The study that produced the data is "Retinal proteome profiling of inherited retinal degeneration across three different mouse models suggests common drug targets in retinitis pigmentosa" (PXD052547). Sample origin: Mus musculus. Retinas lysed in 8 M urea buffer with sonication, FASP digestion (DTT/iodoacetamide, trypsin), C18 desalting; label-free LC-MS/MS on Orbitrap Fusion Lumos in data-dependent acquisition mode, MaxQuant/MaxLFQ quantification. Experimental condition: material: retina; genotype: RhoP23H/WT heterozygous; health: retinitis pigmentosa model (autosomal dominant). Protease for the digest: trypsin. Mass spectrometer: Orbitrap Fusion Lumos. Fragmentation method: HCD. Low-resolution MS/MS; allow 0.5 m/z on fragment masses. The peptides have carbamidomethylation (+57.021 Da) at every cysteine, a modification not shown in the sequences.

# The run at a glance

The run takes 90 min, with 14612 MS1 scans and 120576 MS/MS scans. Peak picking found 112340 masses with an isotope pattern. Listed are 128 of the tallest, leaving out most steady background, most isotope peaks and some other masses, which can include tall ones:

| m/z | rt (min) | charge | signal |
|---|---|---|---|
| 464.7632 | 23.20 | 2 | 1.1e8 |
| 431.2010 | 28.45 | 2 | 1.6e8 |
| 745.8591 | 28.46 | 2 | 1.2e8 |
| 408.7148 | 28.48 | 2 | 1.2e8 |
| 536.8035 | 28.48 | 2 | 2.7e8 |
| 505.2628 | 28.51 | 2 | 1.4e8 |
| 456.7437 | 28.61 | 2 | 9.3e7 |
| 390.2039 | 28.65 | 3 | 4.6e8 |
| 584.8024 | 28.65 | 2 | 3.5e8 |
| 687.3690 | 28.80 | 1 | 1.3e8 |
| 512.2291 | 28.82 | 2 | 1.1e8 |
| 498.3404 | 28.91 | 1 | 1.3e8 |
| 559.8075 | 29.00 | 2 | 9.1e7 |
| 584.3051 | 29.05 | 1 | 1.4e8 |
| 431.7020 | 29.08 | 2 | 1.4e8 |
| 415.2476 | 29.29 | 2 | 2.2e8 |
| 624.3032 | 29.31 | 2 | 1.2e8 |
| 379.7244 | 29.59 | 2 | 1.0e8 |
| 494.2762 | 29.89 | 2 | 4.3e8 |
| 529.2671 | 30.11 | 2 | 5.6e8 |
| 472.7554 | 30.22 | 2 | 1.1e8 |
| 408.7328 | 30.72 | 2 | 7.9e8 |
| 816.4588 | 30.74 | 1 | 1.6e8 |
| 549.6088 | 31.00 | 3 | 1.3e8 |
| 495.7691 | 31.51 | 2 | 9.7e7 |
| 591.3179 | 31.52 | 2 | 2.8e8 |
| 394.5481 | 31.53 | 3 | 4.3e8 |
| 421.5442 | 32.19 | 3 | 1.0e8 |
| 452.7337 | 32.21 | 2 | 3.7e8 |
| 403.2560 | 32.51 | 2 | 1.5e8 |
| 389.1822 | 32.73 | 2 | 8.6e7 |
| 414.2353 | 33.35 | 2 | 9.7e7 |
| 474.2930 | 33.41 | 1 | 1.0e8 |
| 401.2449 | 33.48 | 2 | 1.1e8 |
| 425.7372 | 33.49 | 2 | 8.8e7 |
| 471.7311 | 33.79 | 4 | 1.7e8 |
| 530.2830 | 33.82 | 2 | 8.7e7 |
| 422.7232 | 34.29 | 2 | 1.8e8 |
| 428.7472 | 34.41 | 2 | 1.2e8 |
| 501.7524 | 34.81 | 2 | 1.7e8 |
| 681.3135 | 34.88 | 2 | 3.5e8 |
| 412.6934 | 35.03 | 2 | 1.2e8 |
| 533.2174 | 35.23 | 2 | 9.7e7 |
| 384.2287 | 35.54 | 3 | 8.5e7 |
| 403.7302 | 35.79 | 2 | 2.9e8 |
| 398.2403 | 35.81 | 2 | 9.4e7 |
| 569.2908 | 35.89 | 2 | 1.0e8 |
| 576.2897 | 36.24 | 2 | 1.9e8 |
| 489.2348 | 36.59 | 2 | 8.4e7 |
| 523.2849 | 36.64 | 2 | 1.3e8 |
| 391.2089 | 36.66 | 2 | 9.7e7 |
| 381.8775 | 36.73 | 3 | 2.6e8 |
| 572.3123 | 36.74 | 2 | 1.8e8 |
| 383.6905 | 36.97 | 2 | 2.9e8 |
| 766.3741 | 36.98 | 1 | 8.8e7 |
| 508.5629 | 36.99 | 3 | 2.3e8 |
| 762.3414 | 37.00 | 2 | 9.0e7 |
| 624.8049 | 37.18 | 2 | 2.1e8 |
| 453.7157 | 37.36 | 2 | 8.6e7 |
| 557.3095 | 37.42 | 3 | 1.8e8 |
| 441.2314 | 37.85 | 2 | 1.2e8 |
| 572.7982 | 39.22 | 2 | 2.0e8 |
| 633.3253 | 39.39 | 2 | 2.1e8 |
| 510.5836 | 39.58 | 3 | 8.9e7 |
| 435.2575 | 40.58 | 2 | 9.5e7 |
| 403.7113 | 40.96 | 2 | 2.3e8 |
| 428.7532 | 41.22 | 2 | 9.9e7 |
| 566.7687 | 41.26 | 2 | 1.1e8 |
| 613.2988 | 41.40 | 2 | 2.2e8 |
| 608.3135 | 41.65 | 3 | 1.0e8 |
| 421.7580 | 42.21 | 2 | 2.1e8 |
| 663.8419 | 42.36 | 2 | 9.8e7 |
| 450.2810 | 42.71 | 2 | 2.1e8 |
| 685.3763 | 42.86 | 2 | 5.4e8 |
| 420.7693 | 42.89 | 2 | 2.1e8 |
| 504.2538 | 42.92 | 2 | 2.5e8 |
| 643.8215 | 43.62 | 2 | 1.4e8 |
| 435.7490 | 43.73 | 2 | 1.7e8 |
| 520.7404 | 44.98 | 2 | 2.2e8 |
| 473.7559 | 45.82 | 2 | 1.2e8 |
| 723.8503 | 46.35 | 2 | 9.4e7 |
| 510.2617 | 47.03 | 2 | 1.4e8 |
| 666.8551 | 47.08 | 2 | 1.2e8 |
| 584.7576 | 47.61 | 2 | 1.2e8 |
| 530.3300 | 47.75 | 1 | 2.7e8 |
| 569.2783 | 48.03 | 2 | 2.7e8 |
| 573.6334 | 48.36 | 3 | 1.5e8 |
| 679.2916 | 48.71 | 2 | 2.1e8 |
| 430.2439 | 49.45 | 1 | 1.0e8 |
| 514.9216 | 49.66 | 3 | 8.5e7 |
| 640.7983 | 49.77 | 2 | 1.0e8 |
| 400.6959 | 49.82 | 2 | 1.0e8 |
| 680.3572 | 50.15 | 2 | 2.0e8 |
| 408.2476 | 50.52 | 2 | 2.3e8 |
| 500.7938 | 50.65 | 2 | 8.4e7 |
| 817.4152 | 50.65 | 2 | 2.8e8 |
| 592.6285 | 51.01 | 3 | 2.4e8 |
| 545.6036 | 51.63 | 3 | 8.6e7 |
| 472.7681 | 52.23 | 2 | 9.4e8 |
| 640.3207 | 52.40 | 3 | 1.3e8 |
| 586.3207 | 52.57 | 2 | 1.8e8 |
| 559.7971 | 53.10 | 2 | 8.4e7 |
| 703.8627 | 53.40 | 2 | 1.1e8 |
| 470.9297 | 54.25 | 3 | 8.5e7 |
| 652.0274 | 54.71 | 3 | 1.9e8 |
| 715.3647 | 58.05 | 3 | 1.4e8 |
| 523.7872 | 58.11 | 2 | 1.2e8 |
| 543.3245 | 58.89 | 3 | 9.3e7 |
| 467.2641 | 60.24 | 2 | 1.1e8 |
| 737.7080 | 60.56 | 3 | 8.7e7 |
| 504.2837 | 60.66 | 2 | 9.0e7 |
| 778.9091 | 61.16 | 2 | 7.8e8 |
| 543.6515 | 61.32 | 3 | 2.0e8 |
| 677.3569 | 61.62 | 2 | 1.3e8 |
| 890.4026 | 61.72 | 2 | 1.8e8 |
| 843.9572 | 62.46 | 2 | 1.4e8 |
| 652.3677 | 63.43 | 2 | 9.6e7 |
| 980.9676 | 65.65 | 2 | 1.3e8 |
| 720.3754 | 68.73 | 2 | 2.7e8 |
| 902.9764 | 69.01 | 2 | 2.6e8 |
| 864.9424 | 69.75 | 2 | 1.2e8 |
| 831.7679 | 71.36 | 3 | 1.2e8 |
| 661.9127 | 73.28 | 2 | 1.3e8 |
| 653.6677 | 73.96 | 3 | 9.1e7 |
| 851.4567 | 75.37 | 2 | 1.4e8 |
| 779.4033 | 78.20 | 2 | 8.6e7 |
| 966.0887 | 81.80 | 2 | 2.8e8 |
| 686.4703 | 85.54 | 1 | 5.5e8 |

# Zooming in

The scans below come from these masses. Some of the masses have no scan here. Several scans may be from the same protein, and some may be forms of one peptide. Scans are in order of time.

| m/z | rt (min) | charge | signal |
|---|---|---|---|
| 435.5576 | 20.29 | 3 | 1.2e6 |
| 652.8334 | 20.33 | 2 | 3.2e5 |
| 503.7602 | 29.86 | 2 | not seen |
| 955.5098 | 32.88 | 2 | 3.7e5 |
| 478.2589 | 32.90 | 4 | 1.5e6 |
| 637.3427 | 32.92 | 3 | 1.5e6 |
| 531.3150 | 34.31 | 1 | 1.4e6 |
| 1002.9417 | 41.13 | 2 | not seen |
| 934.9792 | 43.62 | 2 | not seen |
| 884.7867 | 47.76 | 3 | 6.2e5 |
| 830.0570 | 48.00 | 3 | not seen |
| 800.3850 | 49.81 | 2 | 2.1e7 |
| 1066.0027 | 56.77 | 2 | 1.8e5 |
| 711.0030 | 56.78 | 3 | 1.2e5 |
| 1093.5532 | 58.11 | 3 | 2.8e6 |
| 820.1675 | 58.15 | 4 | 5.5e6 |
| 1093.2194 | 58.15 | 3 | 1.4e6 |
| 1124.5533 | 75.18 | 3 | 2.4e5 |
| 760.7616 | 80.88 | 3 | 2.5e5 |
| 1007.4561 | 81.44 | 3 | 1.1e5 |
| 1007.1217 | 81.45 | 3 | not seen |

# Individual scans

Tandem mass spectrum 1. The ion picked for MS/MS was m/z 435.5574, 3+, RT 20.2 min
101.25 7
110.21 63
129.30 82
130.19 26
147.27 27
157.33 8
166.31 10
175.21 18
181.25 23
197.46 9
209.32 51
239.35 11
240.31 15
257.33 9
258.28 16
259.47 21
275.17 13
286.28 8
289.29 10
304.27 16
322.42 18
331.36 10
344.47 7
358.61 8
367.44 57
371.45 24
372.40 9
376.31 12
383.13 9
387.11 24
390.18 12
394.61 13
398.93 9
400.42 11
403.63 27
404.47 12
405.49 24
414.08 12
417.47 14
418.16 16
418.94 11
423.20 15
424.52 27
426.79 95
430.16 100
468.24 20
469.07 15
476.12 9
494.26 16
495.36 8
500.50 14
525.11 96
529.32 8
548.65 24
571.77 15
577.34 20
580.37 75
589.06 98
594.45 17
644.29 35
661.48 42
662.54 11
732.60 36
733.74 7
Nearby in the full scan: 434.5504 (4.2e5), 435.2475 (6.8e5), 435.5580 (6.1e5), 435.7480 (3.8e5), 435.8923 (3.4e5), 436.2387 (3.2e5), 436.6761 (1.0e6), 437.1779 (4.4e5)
Proposed peptide: KQLSDSEGERR
Assignment confidence: 0.99
From: Rootletin (Crocc, Q8CJ40)
Ion assignments:
* 175.21 = y1
* 331.36 = y2
* 166.31 = y2²⁺
* 367.44 = y6²⁺
* 468.24 = y8²⁺
* 525.11 = y9²⁺
* 589.06 = y10²⁺
* 257.33 = b2
* 129.30 = b2²⁺
* 394.61 = b7²⁺
* 423.20 = b8²⁺
* 101.25 = a1

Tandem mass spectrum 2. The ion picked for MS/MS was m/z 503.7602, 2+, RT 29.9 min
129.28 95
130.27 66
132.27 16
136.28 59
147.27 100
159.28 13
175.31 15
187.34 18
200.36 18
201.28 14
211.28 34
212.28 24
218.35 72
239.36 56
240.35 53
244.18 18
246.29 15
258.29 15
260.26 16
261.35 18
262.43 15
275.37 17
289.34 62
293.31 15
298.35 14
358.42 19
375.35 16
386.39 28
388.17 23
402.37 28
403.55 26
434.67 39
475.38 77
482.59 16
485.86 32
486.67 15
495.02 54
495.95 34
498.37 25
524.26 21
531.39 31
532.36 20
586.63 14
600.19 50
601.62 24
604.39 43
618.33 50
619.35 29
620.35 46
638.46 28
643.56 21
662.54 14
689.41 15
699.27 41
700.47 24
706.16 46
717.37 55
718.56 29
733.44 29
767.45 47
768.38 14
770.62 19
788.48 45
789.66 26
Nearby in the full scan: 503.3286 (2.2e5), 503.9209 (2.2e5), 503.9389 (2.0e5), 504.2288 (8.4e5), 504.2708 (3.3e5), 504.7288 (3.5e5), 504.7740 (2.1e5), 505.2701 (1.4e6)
Proposed peptide: CKVSGSGGVR
Assignment confidence: 0.99
From: INO80 complex subunit E (Ino80e, A0A0U1RP99)
Ion assignments:
* 175.31 = y1
* 289.34 = b2
* 733.44 = b8
* 388.17 = b3 or y4
* 475.38 = y5 or b4
* 532.36 = y6 or b5
* 495.02 = precursor-H2O²⁺

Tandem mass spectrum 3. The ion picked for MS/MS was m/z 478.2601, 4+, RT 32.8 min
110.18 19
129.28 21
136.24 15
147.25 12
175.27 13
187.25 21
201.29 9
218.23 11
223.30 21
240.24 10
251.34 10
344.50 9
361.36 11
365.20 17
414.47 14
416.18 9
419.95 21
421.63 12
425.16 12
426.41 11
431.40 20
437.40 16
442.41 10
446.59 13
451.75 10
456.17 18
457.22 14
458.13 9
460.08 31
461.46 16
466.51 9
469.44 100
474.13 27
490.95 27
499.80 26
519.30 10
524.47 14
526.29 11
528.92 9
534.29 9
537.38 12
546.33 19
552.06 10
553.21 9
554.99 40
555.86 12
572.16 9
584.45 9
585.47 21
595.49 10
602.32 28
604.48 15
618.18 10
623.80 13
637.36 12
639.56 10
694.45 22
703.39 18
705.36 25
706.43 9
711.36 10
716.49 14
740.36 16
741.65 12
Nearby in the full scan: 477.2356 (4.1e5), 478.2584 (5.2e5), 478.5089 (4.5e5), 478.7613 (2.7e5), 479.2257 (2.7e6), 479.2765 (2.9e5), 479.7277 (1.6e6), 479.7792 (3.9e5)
Proposed peptide: EKGNLTHSLQVTQQQAK
Assignment confidence: 0.99
From: Rootletin (Crocc, Q8CJ40)
Ion assignments:
* 147.25 = y1
* 218.23 = y2
* 602.32 = y5
* 703.39 = y6
* 741.65 = y13²⁺
* 490.95 = b9²⁺
* 554.99 = b10²⁺
* 604.48 = b11²⁺
* 110.18 = imm(H)

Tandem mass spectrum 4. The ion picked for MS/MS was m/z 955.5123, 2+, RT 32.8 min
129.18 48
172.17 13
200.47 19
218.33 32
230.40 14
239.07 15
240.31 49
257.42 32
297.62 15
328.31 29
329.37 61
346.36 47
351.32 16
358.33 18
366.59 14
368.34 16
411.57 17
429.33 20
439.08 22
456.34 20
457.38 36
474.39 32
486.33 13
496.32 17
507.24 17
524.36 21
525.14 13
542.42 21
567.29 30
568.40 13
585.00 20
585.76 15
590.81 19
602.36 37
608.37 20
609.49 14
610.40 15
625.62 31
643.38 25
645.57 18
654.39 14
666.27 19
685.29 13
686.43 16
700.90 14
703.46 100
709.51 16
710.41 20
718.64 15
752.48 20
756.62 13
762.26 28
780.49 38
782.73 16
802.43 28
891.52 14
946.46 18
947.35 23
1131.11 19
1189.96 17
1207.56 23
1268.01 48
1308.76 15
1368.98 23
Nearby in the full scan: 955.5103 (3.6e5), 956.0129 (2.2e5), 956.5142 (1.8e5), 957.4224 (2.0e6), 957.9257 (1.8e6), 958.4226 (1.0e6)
The same neutral mass as scan 3, in a different charge state and at about the same time. Shared peaks include scan 3's y2, y5 and y6.
Proposed peptide: EKGNLTHSLQVTQQQAK
Assignment confidence: 0.98
From: Rootletin (Crocc, Q8CJ40)
Ion assignments:
* 218.33 = y2
* 346.36 = y3
* 474.39 = y4
* 602.36 = y5
* 703.46 = y6
* 802.43 = y7
* 1268.01 = y11
* 1368.98 = y12
* 429.33 = b4
* 542.42 = b5
* 643.38 = b6
* 780.49 = b7
* 1207.56 = b11
* 1308.76 = b12
* 129.18 = y1-H2O
* 328.31 = y3-H2O
* 456.34 = y4-H2O
* 686.43 = y6-NH3
* 240.31 = b2-H2O
* 524.36 = b5-H2O
* 230.40 = a2
* 752.48 = a7
* 625.62 = b6-H2O or y11-H2O²⁺
* 685.29 = y12²⁺ or y6-H2O
* 946.46 = precursor-H2O²⁺

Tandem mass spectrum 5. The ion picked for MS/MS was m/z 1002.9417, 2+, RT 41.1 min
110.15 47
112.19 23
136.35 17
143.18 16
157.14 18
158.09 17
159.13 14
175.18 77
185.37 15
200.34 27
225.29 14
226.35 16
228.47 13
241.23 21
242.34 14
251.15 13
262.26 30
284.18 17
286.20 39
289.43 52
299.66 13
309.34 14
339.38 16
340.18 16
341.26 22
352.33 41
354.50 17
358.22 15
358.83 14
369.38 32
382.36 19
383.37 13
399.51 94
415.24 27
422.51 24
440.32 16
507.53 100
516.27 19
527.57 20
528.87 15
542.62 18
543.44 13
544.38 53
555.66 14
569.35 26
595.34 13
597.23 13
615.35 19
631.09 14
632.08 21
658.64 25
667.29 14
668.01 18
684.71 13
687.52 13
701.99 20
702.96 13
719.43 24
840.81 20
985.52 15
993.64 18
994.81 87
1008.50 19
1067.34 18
Proposed peptide: REEESFNTYFSSEHSR
Assignment confidence: 0.99
From: Rootletin (Crocc, Q8CJ40)
Ion assignments:
* 175.18 = y1
* 262.26 = y2
* 399.51 = y3
* 615.35 = y5
* 286.20 = b2
* 415.24 = b3
* 544.38 = b4
* 157.14 = y1-H2O
* 516.27 = a4
* 994.81 = precursor-NH3²⁺
* 110.15 = imm(H)

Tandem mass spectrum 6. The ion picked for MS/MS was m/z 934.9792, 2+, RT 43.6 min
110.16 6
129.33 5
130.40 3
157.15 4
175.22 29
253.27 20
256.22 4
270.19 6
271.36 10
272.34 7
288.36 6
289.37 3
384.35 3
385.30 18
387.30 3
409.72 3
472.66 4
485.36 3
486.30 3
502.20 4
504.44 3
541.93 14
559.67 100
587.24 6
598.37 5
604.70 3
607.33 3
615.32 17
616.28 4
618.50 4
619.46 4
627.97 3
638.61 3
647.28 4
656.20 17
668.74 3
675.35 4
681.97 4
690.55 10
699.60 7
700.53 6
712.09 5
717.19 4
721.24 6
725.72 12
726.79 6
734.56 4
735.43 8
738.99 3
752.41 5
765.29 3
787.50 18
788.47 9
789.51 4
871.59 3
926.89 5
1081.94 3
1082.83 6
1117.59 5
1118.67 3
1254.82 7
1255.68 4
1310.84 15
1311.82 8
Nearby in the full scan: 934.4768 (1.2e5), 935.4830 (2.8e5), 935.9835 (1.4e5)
Proposed peptide: LRDTEHSQDLDSALLR
Assignment confidence: 0.99
From: Rootletin (Crocc, Q8CJ40)
Ion assignments:
* 175.22 = y1
* 288.36 = y2
* 787.50 = y7
* 1117.59 = y10
* 1254.82 = y11
* 627.97 = y11²⁺
* 385.30 = b3
* 615.32 = b5
* 752.41 = b6
* 541.93 = b9²⁺
* 1310.84 = b11
* 656.20 = b11²⁺
* 157.15 = y1-H2O
* 271.36 = y2-NH3
* 384.35 = y3-NH3
* 253.27 = b2-NH3
* 598.37 = b5-NH3
* 734.56 = b6-H2O
* 735.43 = b6-NH3
* 690.55 = b12-H2O²⁺
* 559.67 = y5 or y10²⁺
* 110.16 = imm(H)
* 616.28 = b5 isotope
* 788.47 = y7 isotope
* 1118.67 = y10 isotope
* 1255.68 = y11 isotope
* 1311.82 = b11 isotope

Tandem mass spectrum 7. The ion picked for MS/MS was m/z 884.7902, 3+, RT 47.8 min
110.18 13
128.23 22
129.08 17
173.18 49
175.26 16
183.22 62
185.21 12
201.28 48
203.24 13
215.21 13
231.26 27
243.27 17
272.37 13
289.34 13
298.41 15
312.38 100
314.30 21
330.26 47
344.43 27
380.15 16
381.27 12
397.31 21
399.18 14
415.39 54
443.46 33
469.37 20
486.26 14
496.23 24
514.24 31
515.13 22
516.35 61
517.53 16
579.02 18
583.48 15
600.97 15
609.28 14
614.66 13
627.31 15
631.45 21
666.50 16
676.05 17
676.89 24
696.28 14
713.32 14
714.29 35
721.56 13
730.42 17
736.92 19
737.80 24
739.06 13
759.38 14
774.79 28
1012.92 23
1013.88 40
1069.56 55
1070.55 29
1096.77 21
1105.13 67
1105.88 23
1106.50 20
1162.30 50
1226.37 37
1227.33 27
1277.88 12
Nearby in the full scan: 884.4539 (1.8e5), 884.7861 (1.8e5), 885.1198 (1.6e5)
Proposed peptide: VTELALSVEHLQNQNSEKDQVNR with an M+1 precursor
Assignment confidence: 0.90
From: Rootletin (Crocc, Q8CJ40)
Ion assignments:
* 175.26 = y1
* 289.34 = y2
* 516.35 = y4
* 631.45 = y5
* 759.38 = y6
* 666.50 = y11²⁺
* 730.42 = y12²⁺
* 1012.92 = y17²⁺
* 676.05 = y17³⁺
* 1069.56 = y18²⁺
* 1105.13 = y19²⁺
* 1226.37 = y21²⁺
* 201.28 = b2
* 330.26 = b3
* 443.46 = b4
* 514.24 = b5
* 627.31 = b6
* 714.29 = b7
* 721.56 = y12-H2O²⁺
* 183.22 = b2-H2O
* 173.18 = a2
* 609.28 = y10²⁺ or b6-H2O
* 110.18 = imm(H)
* 517.53 = y4 isotope

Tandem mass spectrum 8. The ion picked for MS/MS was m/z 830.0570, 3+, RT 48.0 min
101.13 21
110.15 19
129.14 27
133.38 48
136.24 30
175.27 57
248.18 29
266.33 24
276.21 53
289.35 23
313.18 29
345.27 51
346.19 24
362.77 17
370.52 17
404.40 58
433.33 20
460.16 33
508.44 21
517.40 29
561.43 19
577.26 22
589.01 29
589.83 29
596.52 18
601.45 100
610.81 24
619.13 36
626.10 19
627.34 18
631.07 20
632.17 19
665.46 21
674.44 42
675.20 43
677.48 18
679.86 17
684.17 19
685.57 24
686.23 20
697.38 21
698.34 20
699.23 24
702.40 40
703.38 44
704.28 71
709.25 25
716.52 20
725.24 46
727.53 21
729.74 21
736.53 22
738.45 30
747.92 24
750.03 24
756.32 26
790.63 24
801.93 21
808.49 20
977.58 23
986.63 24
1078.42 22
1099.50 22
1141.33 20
Proposed peptide: DCQLNAHKDHQYQFLEDAVR with an M+1 precursor
Assignment confidence: 0.55
Other possibilities: DCQLN[+0.9840]AHKDHQYQFLEDAVR (0.30)
From: Transcription intermediary factor 1-beta (Trim28, Q62318)
Ion assignments (top candidate):
* 175.27 = y1
* 345.27 = y3
* 460.16 = y4
* 977.58 = y8
* 703.38 = y11²⁺
* 738.45 = y18³⁺
* 276.21 = b2
* 404.40 = b3
* 517.40 = b4
* 674.44 = b11²⁺
* 756.32 = b12²⁺
* 601.45 = b10-H2O²⁺
* 665.46 = b11-H2O²⁺
* 248.18 = a2
* 702.40 = y6 or b6
* 110.15 = imm(H)
* 136.24 = imm(Y)

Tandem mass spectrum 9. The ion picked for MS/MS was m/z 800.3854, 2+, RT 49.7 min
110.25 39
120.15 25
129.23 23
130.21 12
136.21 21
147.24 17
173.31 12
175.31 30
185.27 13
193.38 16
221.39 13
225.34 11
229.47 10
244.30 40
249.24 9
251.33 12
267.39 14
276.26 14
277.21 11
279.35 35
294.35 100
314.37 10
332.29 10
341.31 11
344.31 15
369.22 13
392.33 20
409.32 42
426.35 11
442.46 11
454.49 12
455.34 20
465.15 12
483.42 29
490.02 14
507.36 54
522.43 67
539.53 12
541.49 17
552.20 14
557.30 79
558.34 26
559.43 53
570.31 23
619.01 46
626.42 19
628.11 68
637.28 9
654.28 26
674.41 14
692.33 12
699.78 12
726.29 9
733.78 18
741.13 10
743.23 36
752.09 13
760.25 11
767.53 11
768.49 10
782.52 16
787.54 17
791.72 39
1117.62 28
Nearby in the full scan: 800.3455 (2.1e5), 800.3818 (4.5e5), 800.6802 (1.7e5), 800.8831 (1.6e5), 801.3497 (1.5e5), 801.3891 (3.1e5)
Compared with scan 6, this peptide measures about 269.19 Da lighter. Shared peaks include scan 6's y1, y7, y10 and y11²⁺.
Proposed peptide: DTEHSQDLDSALLR
Assignment confidence: 0.99
From: Rootletin (Crocc, Q8CJ40)
Ion assignments:
* 175.31 = y1
* 559.43 = y5
* 674.41 = y6
* 787.54 = y7
* 1117.62 = y10
* 628.11 = y11²⁺
* 743.23 = y13²⁺
* 570.31 = b5
* 454.49 = y4-H2O
* 465.15 = b4-H2O
* 552.20 = b5-H2O
* 455.34 = y4-NH3 or a4
* 791.72 = precursor-H2O²⁺
* 110.25 = imm(H)

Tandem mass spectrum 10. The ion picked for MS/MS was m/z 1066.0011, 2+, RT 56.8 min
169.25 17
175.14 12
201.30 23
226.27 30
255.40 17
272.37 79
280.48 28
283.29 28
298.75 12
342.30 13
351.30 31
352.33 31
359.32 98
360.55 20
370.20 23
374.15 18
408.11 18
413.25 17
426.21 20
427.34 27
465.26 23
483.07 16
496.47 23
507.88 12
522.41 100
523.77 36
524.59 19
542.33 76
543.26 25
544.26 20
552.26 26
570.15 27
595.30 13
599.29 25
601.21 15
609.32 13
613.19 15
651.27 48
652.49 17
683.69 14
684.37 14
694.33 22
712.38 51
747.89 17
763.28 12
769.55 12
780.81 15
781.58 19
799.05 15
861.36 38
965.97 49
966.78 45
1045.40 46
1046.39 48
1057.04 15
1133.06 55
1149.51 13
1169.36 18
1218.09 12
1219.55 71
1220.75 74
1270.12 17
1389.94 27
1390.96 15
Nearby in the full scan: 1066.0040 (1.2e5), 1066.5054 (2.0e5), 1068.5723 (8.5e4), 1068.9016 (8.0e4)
Proposed peptide: EAPAGGSGDGLSSPSPLEYSPR
Assignment confidence: 0.99
From: Rootletin (Crocc, Q8CJ40)
Ion assignments:
* 175.14 = y1
* 272.37 = y2
* 359.32 = y3
* 522.41 = y4
* 651.27 = y5
* 861.36 = y7
* 1045.40 = y9
* 1219.55 = y11
* 1389.94 = y13
* 965.97 = y20²⁺
* 201.30 = b2
* 426.21 = b5
* 483.07 = b6
* 570.15 = b7
* 342.30 = y3-NH3
* 351.30 = b4-H2O
* 408.11 = b5-H2O
* 465.26 = b6-H2O
* 552.26 = b7-H2O
* 609.32 = b8-H2O
* 542.33 = a7
* 599.29 = a8
* 781.58 = y15²⁺ or b10-H2O
* 1057.04 = precursor-H2O²⁺
* 1390.96 = y13 isotope

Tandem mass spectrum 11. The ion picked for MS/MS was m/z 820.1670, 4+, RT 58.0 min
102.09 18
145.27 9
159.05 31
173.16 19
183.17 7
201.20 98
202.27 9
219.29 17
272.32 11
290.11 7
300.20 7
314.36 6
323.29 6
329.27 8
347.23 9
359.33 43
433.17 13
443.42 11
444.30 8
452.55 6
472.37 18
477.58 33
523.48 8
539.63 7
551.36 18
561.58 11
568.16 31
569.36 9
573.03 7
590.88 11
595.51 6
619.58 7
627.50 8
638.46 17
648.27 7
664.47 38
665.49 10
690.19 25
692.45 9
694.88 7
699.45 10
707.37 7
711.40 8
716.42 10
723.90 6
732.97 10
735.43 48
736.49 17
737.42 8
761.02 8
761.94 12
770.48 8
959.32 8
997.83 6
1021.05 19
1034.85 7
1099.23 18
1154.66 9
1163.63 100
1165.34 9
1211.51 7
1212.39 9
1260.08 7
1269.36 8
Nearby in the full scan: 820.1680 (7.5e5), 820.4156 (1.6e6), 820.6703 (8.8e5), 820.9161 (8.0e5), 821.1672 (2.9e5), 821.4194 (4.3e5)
Proposed peptide: TAWLQGGLAHKPAPEEAPPDEEPPKEVLAEA
Assignment confidence: 0.90
From: Rod outer segment membrane protein 1 (Rom1, P32958)
Ion assignments:
* 219.29 = y2
* 290.11 = y3
* 477.58 = y9²⁺
* 761.02 = y14²⁺
* 173.16 = b2
* 359.33 = b3
* 472.37 = b4
* 732.97 = b21³⁺
* 1260.08 = b24²⁺
* 959.32 = b27³⁺
* 201.20 = y2-H2O
* 272.32 = y3-H2O
* 145.27 = a2
* 159.05 = imm(W)

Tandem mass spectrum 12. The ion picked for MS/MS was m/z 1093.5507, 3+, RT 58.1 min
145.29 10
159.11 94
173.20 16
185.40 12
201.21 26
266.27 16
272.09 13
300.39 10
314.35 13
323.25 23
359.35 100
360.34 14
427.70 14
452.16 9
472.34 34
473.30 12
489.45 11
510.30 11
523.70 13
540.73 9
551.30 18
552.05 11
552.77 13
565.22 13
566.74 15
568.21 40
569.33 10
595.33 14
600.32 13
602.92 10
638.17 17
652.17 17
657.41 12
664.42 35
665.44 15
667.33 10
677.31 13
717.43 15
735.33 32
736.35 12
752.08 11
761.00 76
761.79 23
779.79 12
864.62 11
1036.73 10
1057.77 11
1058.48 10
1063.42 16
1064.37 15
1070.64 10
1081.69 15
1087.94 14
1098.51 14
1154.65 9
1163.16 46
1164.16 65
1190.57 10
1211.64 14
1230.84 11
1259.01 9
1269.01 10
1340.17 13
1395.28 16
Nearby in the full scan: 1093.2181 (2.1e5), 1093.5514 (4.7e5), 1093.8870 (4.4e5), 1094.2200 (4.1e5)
Proposed peptide: TAWLQGGLAHKPAPEEAPPDEEPPKEVLAEA with an M+1 precursor
Assignment confidence: 0.50
From: Rod outer segment membrane protein 1 (Rom1, P32958), if the peptide is right
Ion assignments:
* 1211.64 = y11
* 761.00 = y14²⁺
* 1058.48 = y20²⁺
* 1190.57 = y22²⁺
* 173.20 = b2
* 359.35 = b3
* 472.34 = b4
* 600.32 = b5
* 657.41 = b6
* 779.79 = b15²⁺
* 1098.51 = b21²⁺
* 1163.16 = b22²⁺
* 201.21 = y2-H2O
* 145.29 = a2
* 159.11 = imm(W)
* 360.34 = b3 isotope
* 473.30 = b4 isotope

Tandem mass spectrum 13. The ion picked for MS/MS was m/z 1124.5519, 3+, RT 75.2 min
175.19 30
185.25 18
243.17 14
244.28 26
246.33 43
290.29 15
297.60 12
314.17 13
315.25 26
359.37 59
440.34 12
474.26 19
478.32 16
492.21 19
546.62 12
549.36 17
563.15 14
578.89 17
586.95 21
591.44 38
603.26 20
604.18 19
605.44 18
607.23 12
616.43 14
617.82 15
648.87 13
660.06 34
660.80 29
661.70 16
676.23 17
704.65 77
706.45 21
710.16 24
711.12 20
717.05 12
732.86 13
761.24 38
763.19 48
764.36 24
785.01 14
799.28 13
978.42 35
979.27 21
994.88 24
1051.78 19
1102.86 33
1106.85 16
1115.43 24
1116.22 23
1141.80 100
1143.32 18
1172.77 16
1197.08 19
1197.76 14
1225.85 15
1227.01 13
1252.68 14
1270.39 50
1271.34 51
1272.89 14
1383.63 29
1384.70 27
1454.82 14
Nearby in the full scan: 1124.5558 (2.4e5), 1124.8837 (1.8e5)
Proposed peptide: VLGAHILGPGAGEM[+15.9949]VNEAALALEYGASCEDIAR with an M+1 precursor
Assignment confidence: 0.40
Other possibilities: VLGAHILGPGAGEM[+15.9949]VN[+0.9840]EAALALEYGASCEDIAR (0.40)
The 1 Da shift has two readings: isotope or deamidation.
From: Dihydrolipoyl dehydrogenase, mitochondrial (Dld, O08749), if the peptide is right
Ion assignments (top candidate):
* 175.19 = y1
* 246.33 = y2
* 359.37 = y3
* 474.26 = y4
* 603.26 = y5
* 763.19 = y6
* 978.42 = y9
* 1141.80 = y10
* 1270.39 = y11
* 1383.63 = y12
* 1454.82 = y13
* 478.32 = b5
* 591.44 = b6
* 704.65 = b7
* 761.24 = b8
* 1172.77 = b13
* 586.95 = b13²⁺
* 710.16 = b15²⁺
* 994.88 = b21²⁺
* 1197.08 = b24²⁺
* 1225.85 = b25²⁺
* 1106.85 = b23-H2O²⁺
* 185.25 = a2
* 764.36 = y6 isotope
* 979.27 = y9 isotope

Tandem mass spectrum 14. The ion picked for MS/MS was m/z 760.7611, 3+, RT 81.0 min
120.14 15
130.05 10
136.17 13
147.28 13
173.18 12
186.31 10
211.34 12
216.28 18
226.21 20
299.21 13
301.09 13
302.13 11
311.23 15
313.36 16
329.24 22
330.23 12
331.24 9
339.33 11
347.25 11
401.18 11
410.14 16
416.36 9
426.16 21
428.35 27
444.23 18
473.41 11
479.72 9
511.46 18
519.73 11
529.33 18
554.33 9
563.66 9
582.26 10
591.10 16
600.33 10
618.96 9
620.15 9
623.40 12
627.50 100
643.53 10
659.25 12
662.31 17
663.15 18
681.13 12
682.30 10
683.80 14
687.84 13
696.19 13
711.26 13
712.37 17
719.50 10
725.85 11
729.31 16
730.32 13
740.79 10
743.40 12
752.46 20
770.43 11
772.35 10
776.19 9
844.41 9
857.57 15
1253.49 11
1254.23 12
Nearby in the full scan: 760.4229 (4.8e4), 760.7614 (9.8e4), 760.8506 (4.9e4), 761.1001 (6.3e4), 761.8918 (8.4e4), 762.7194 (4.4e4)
Proposed peptide: NTLVTEAVQAPQLAAEAVNVIK with an M+1 precursor
Assignment confidence: 0.40
Other possibilities: NTLVTEAVQAPQ[+0.9840]LAAEAVNVIK (0.40)
The 1 Da shift has two readings: isotope or deamidation.
From: H/ACA ribonucleoprotein complex subunit DKC1 (Dkc1, Q9ESX5), if the peptide is right
Ion assignments (top candidate):
* 147.28 = y1
* 473.41 = y4
* 643.53 = y6
* 772.35 = y7
* 662.31 = y13²⁺
* 776.19 = y15²⁺
* 216.28 = b2
* 329.24 = b3
* 428.35 = b4
* 529.33 = b5
* 729.31 = b7
* 683.80 = b13²⁺
* 311.23 = b3-H2O
* 712.37 = b7-NH3

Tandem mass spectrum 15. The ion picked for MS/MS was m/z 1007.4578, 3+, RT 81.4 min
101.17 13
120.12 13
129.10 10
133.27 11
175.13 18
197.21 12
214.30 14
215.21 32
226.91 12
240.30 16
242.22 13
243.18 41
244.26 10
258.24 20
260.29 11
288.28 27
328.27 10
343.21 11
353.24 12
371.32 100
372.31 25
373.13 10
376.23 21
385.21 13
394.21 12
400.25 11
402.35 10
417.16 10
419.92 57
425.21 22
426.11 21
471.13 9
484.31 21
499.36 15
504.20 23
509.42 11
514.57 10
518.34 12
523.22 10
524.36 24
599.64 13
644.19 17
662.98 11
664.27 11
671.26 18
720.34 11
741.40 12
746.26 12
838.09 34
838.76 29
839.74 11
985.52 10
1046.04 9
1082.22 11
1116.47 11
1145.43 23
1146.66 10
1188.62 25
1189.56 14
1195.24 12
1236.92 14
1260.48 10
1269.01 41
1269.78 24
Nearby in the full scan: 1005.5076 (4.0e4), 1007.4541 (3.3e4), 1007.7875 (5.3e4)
Proposed peptide: IEQLCSGAAYCQFMDM[+15.9949]LFPGCVHLR with an M+1 precursor
Assignment confidence: 0.55
Other possibilities: IEQLCSGAAYCQFM[+15.9949]DMLFPGCVHLR with an M+1 precursor (0.45)
Localization is not certain.
From: Microtubule-associated protein RP/EB family member 3 (Mapre3, Q6PER3)
Ion assignments (top candidate):
* 175.13 = y1
* 288.28 = y2
* 425.21 = y3
* 524.36 = y4
* 741.40 = y6
* 838.09 = y7
* 419.92 = y7²⁺
* 985.52 = y8
* 746.26 = y12²⁺
* 1116.47 = y18²⁺
* 1145.43 = y19²⁺
* 1188.62 = y20²⁺
* 1269.01 = y21²⁺
* 243.18 = b2
* 371.32 = b3
* 484.31 = b4
* 644.19 = b5
* 353.24 = b3-H2O
* 215.21 = a2
* 120.12 = imm(F)
* 372.31 = b3 isotope

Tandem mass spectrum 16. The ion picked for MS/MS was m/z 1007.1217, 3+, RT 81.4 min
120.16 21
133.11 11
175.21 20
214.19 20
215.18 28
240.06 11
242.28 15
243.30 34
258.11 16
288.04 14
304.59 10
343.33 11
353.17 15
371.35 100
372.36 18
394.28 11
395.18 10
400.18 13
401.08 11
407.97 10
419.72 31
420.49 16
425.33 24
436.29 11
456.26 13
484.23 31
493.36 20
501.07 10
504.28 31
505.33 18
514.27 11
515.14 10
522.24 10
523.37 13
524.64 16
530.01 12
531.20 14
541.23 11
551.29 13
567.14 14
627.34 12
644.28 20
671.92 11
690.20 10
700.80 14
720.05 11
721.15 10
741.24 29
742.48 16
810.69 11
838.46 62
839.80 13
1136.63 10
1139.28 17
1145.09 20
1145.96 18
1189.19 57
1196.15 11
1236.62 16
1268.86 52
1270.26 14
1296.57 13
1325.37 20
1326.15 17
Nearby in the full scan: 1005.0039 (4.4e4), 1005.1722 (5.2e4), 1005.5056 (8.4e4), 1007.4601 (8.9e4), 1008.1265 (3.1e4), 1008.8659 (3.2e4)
Proposed peptide: IEQLCSGAAYCQFM[+15.9949]DMLFPGCVHLR
Assignment confidence: 0.50
Other possibilities: IEQLCSGAAYCQFMDM[+15.9949]LFPGCVHLR (0.50)
Localization is not certain.
From: Microtubule-associated protein RP/EB family member 3 (Mapre3, Q6PER3)
Ion assignments (top candidate):
* 175.21 = y1
* 288.04 = y2
* 425.33 = y3
* 741.24 = y6
* 838.46 = y7
* 419.72 = y7²⁺
* 493.36 = y8²⁺
* 1145.09 = y19²⁺
* 1268.86 = y21²⁺
* 1325.37 = y22²⁺
* 243.30 = b2
* 484.23 = b4
* 644.28 = b5
* 353.17 = b3-H2O
* 1236.62 = b11-NH3
* 215.18 = a2
* 371.35 = b3 or y6²⁺
* 627.34 = b5-NH3 or b11²⁺
* 120.16 = imm(F)

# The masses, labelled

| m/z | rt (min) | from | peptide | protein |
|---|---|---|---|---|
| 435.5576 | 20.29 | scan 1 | KQLSDSEGERR | Crocc |
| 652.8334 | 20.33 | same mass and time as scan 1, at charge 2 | KQLSDSEGERR | Crocc |
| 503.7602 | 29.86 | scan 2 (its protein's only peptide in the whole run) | CKVSGSGGVR | Ino80e (rests on one peptide) |
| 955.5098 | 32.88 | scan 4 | EKGNLTHSLQVTQQQAK | Crocc |
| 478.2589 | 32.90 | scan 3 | EKGNLTHSLQVTQQQAK | Crocc |
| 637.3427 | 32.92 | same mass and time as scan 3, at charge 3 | EKGNLTHSLQVTQQQAK | Crocc |
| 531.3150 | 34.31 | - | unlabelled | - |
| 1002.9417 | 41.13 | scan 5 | REEESFNTYFSSEHSR | Crocc |
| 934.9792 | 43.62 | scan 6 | LRDTEHSQDLDSALLR | Crocc |
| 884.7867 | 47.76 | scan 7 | VTELALSVEHLQNQNSEKDQVNR with an M+1 precursor | Crocc |
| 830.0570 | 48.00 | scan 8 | DCQLNAHKDHQYQFLEDAVR with an M+1 precursor (modification uncertain) | Trim28 |
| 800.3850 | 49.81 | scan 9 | DTEHSQDLDSALLR | Crocc |
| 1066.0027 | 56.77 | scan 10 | EAPAGGSGDGLSSPSPLEYSPR | Crocc |
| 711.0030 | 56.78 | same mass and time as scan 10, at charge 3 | EAPAGGSGDGLSSPSPLEYSPR | Crocc |
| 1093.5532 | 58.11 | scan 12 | TAWLQGGLAHKPAPEEAPPDEEPPKEVLAEA with an M+1 precursor (only a guess) | Rom1, if the peptide is right |
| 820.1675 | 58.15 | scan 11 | TAWLQGGLAHKPAPEEAPPDEEPPKEVLAEA | Rom1 |
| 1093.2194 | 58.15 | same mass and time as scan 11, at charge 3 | TAWLQGGLAHKPAPEEAPPDEEPPKEVLAEA | Rom1 |
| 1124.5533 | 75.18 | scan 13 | VLGAHILGPGAGEM[+15.9949]VNEAALALEYGASCEDIAR with an M+1 precursor (only a guess) | Dld, if the peptide is right |
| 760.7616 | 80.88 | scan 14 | NTLVTEAVQAPQLAAEAVNVIK with an M+1 precursor (only a guess) | Dkc1, if the peptide is right |
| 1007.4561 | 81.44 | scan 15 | IEQLCSGAAYCQFMDM[+15.9949]LFPGCVHLR with an M+1 precursor (site uncertain) | Mapre3 |
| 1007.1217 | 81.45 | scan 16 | IEQLCSGAAYCQFM[+15.9949]DMLFPGCVHLR (site uncertain) | Mapre3 |

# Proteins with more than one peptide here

- Scans 1, 3, 4, 5, 6, 7, 9 and 10: 7 peptides of Rootletin (Crocc, Q8CJ40). These scans cover residues 208-223, 282-297, 401-423, 555-565, 605-621 and 1457-1478 of its 2009 residues.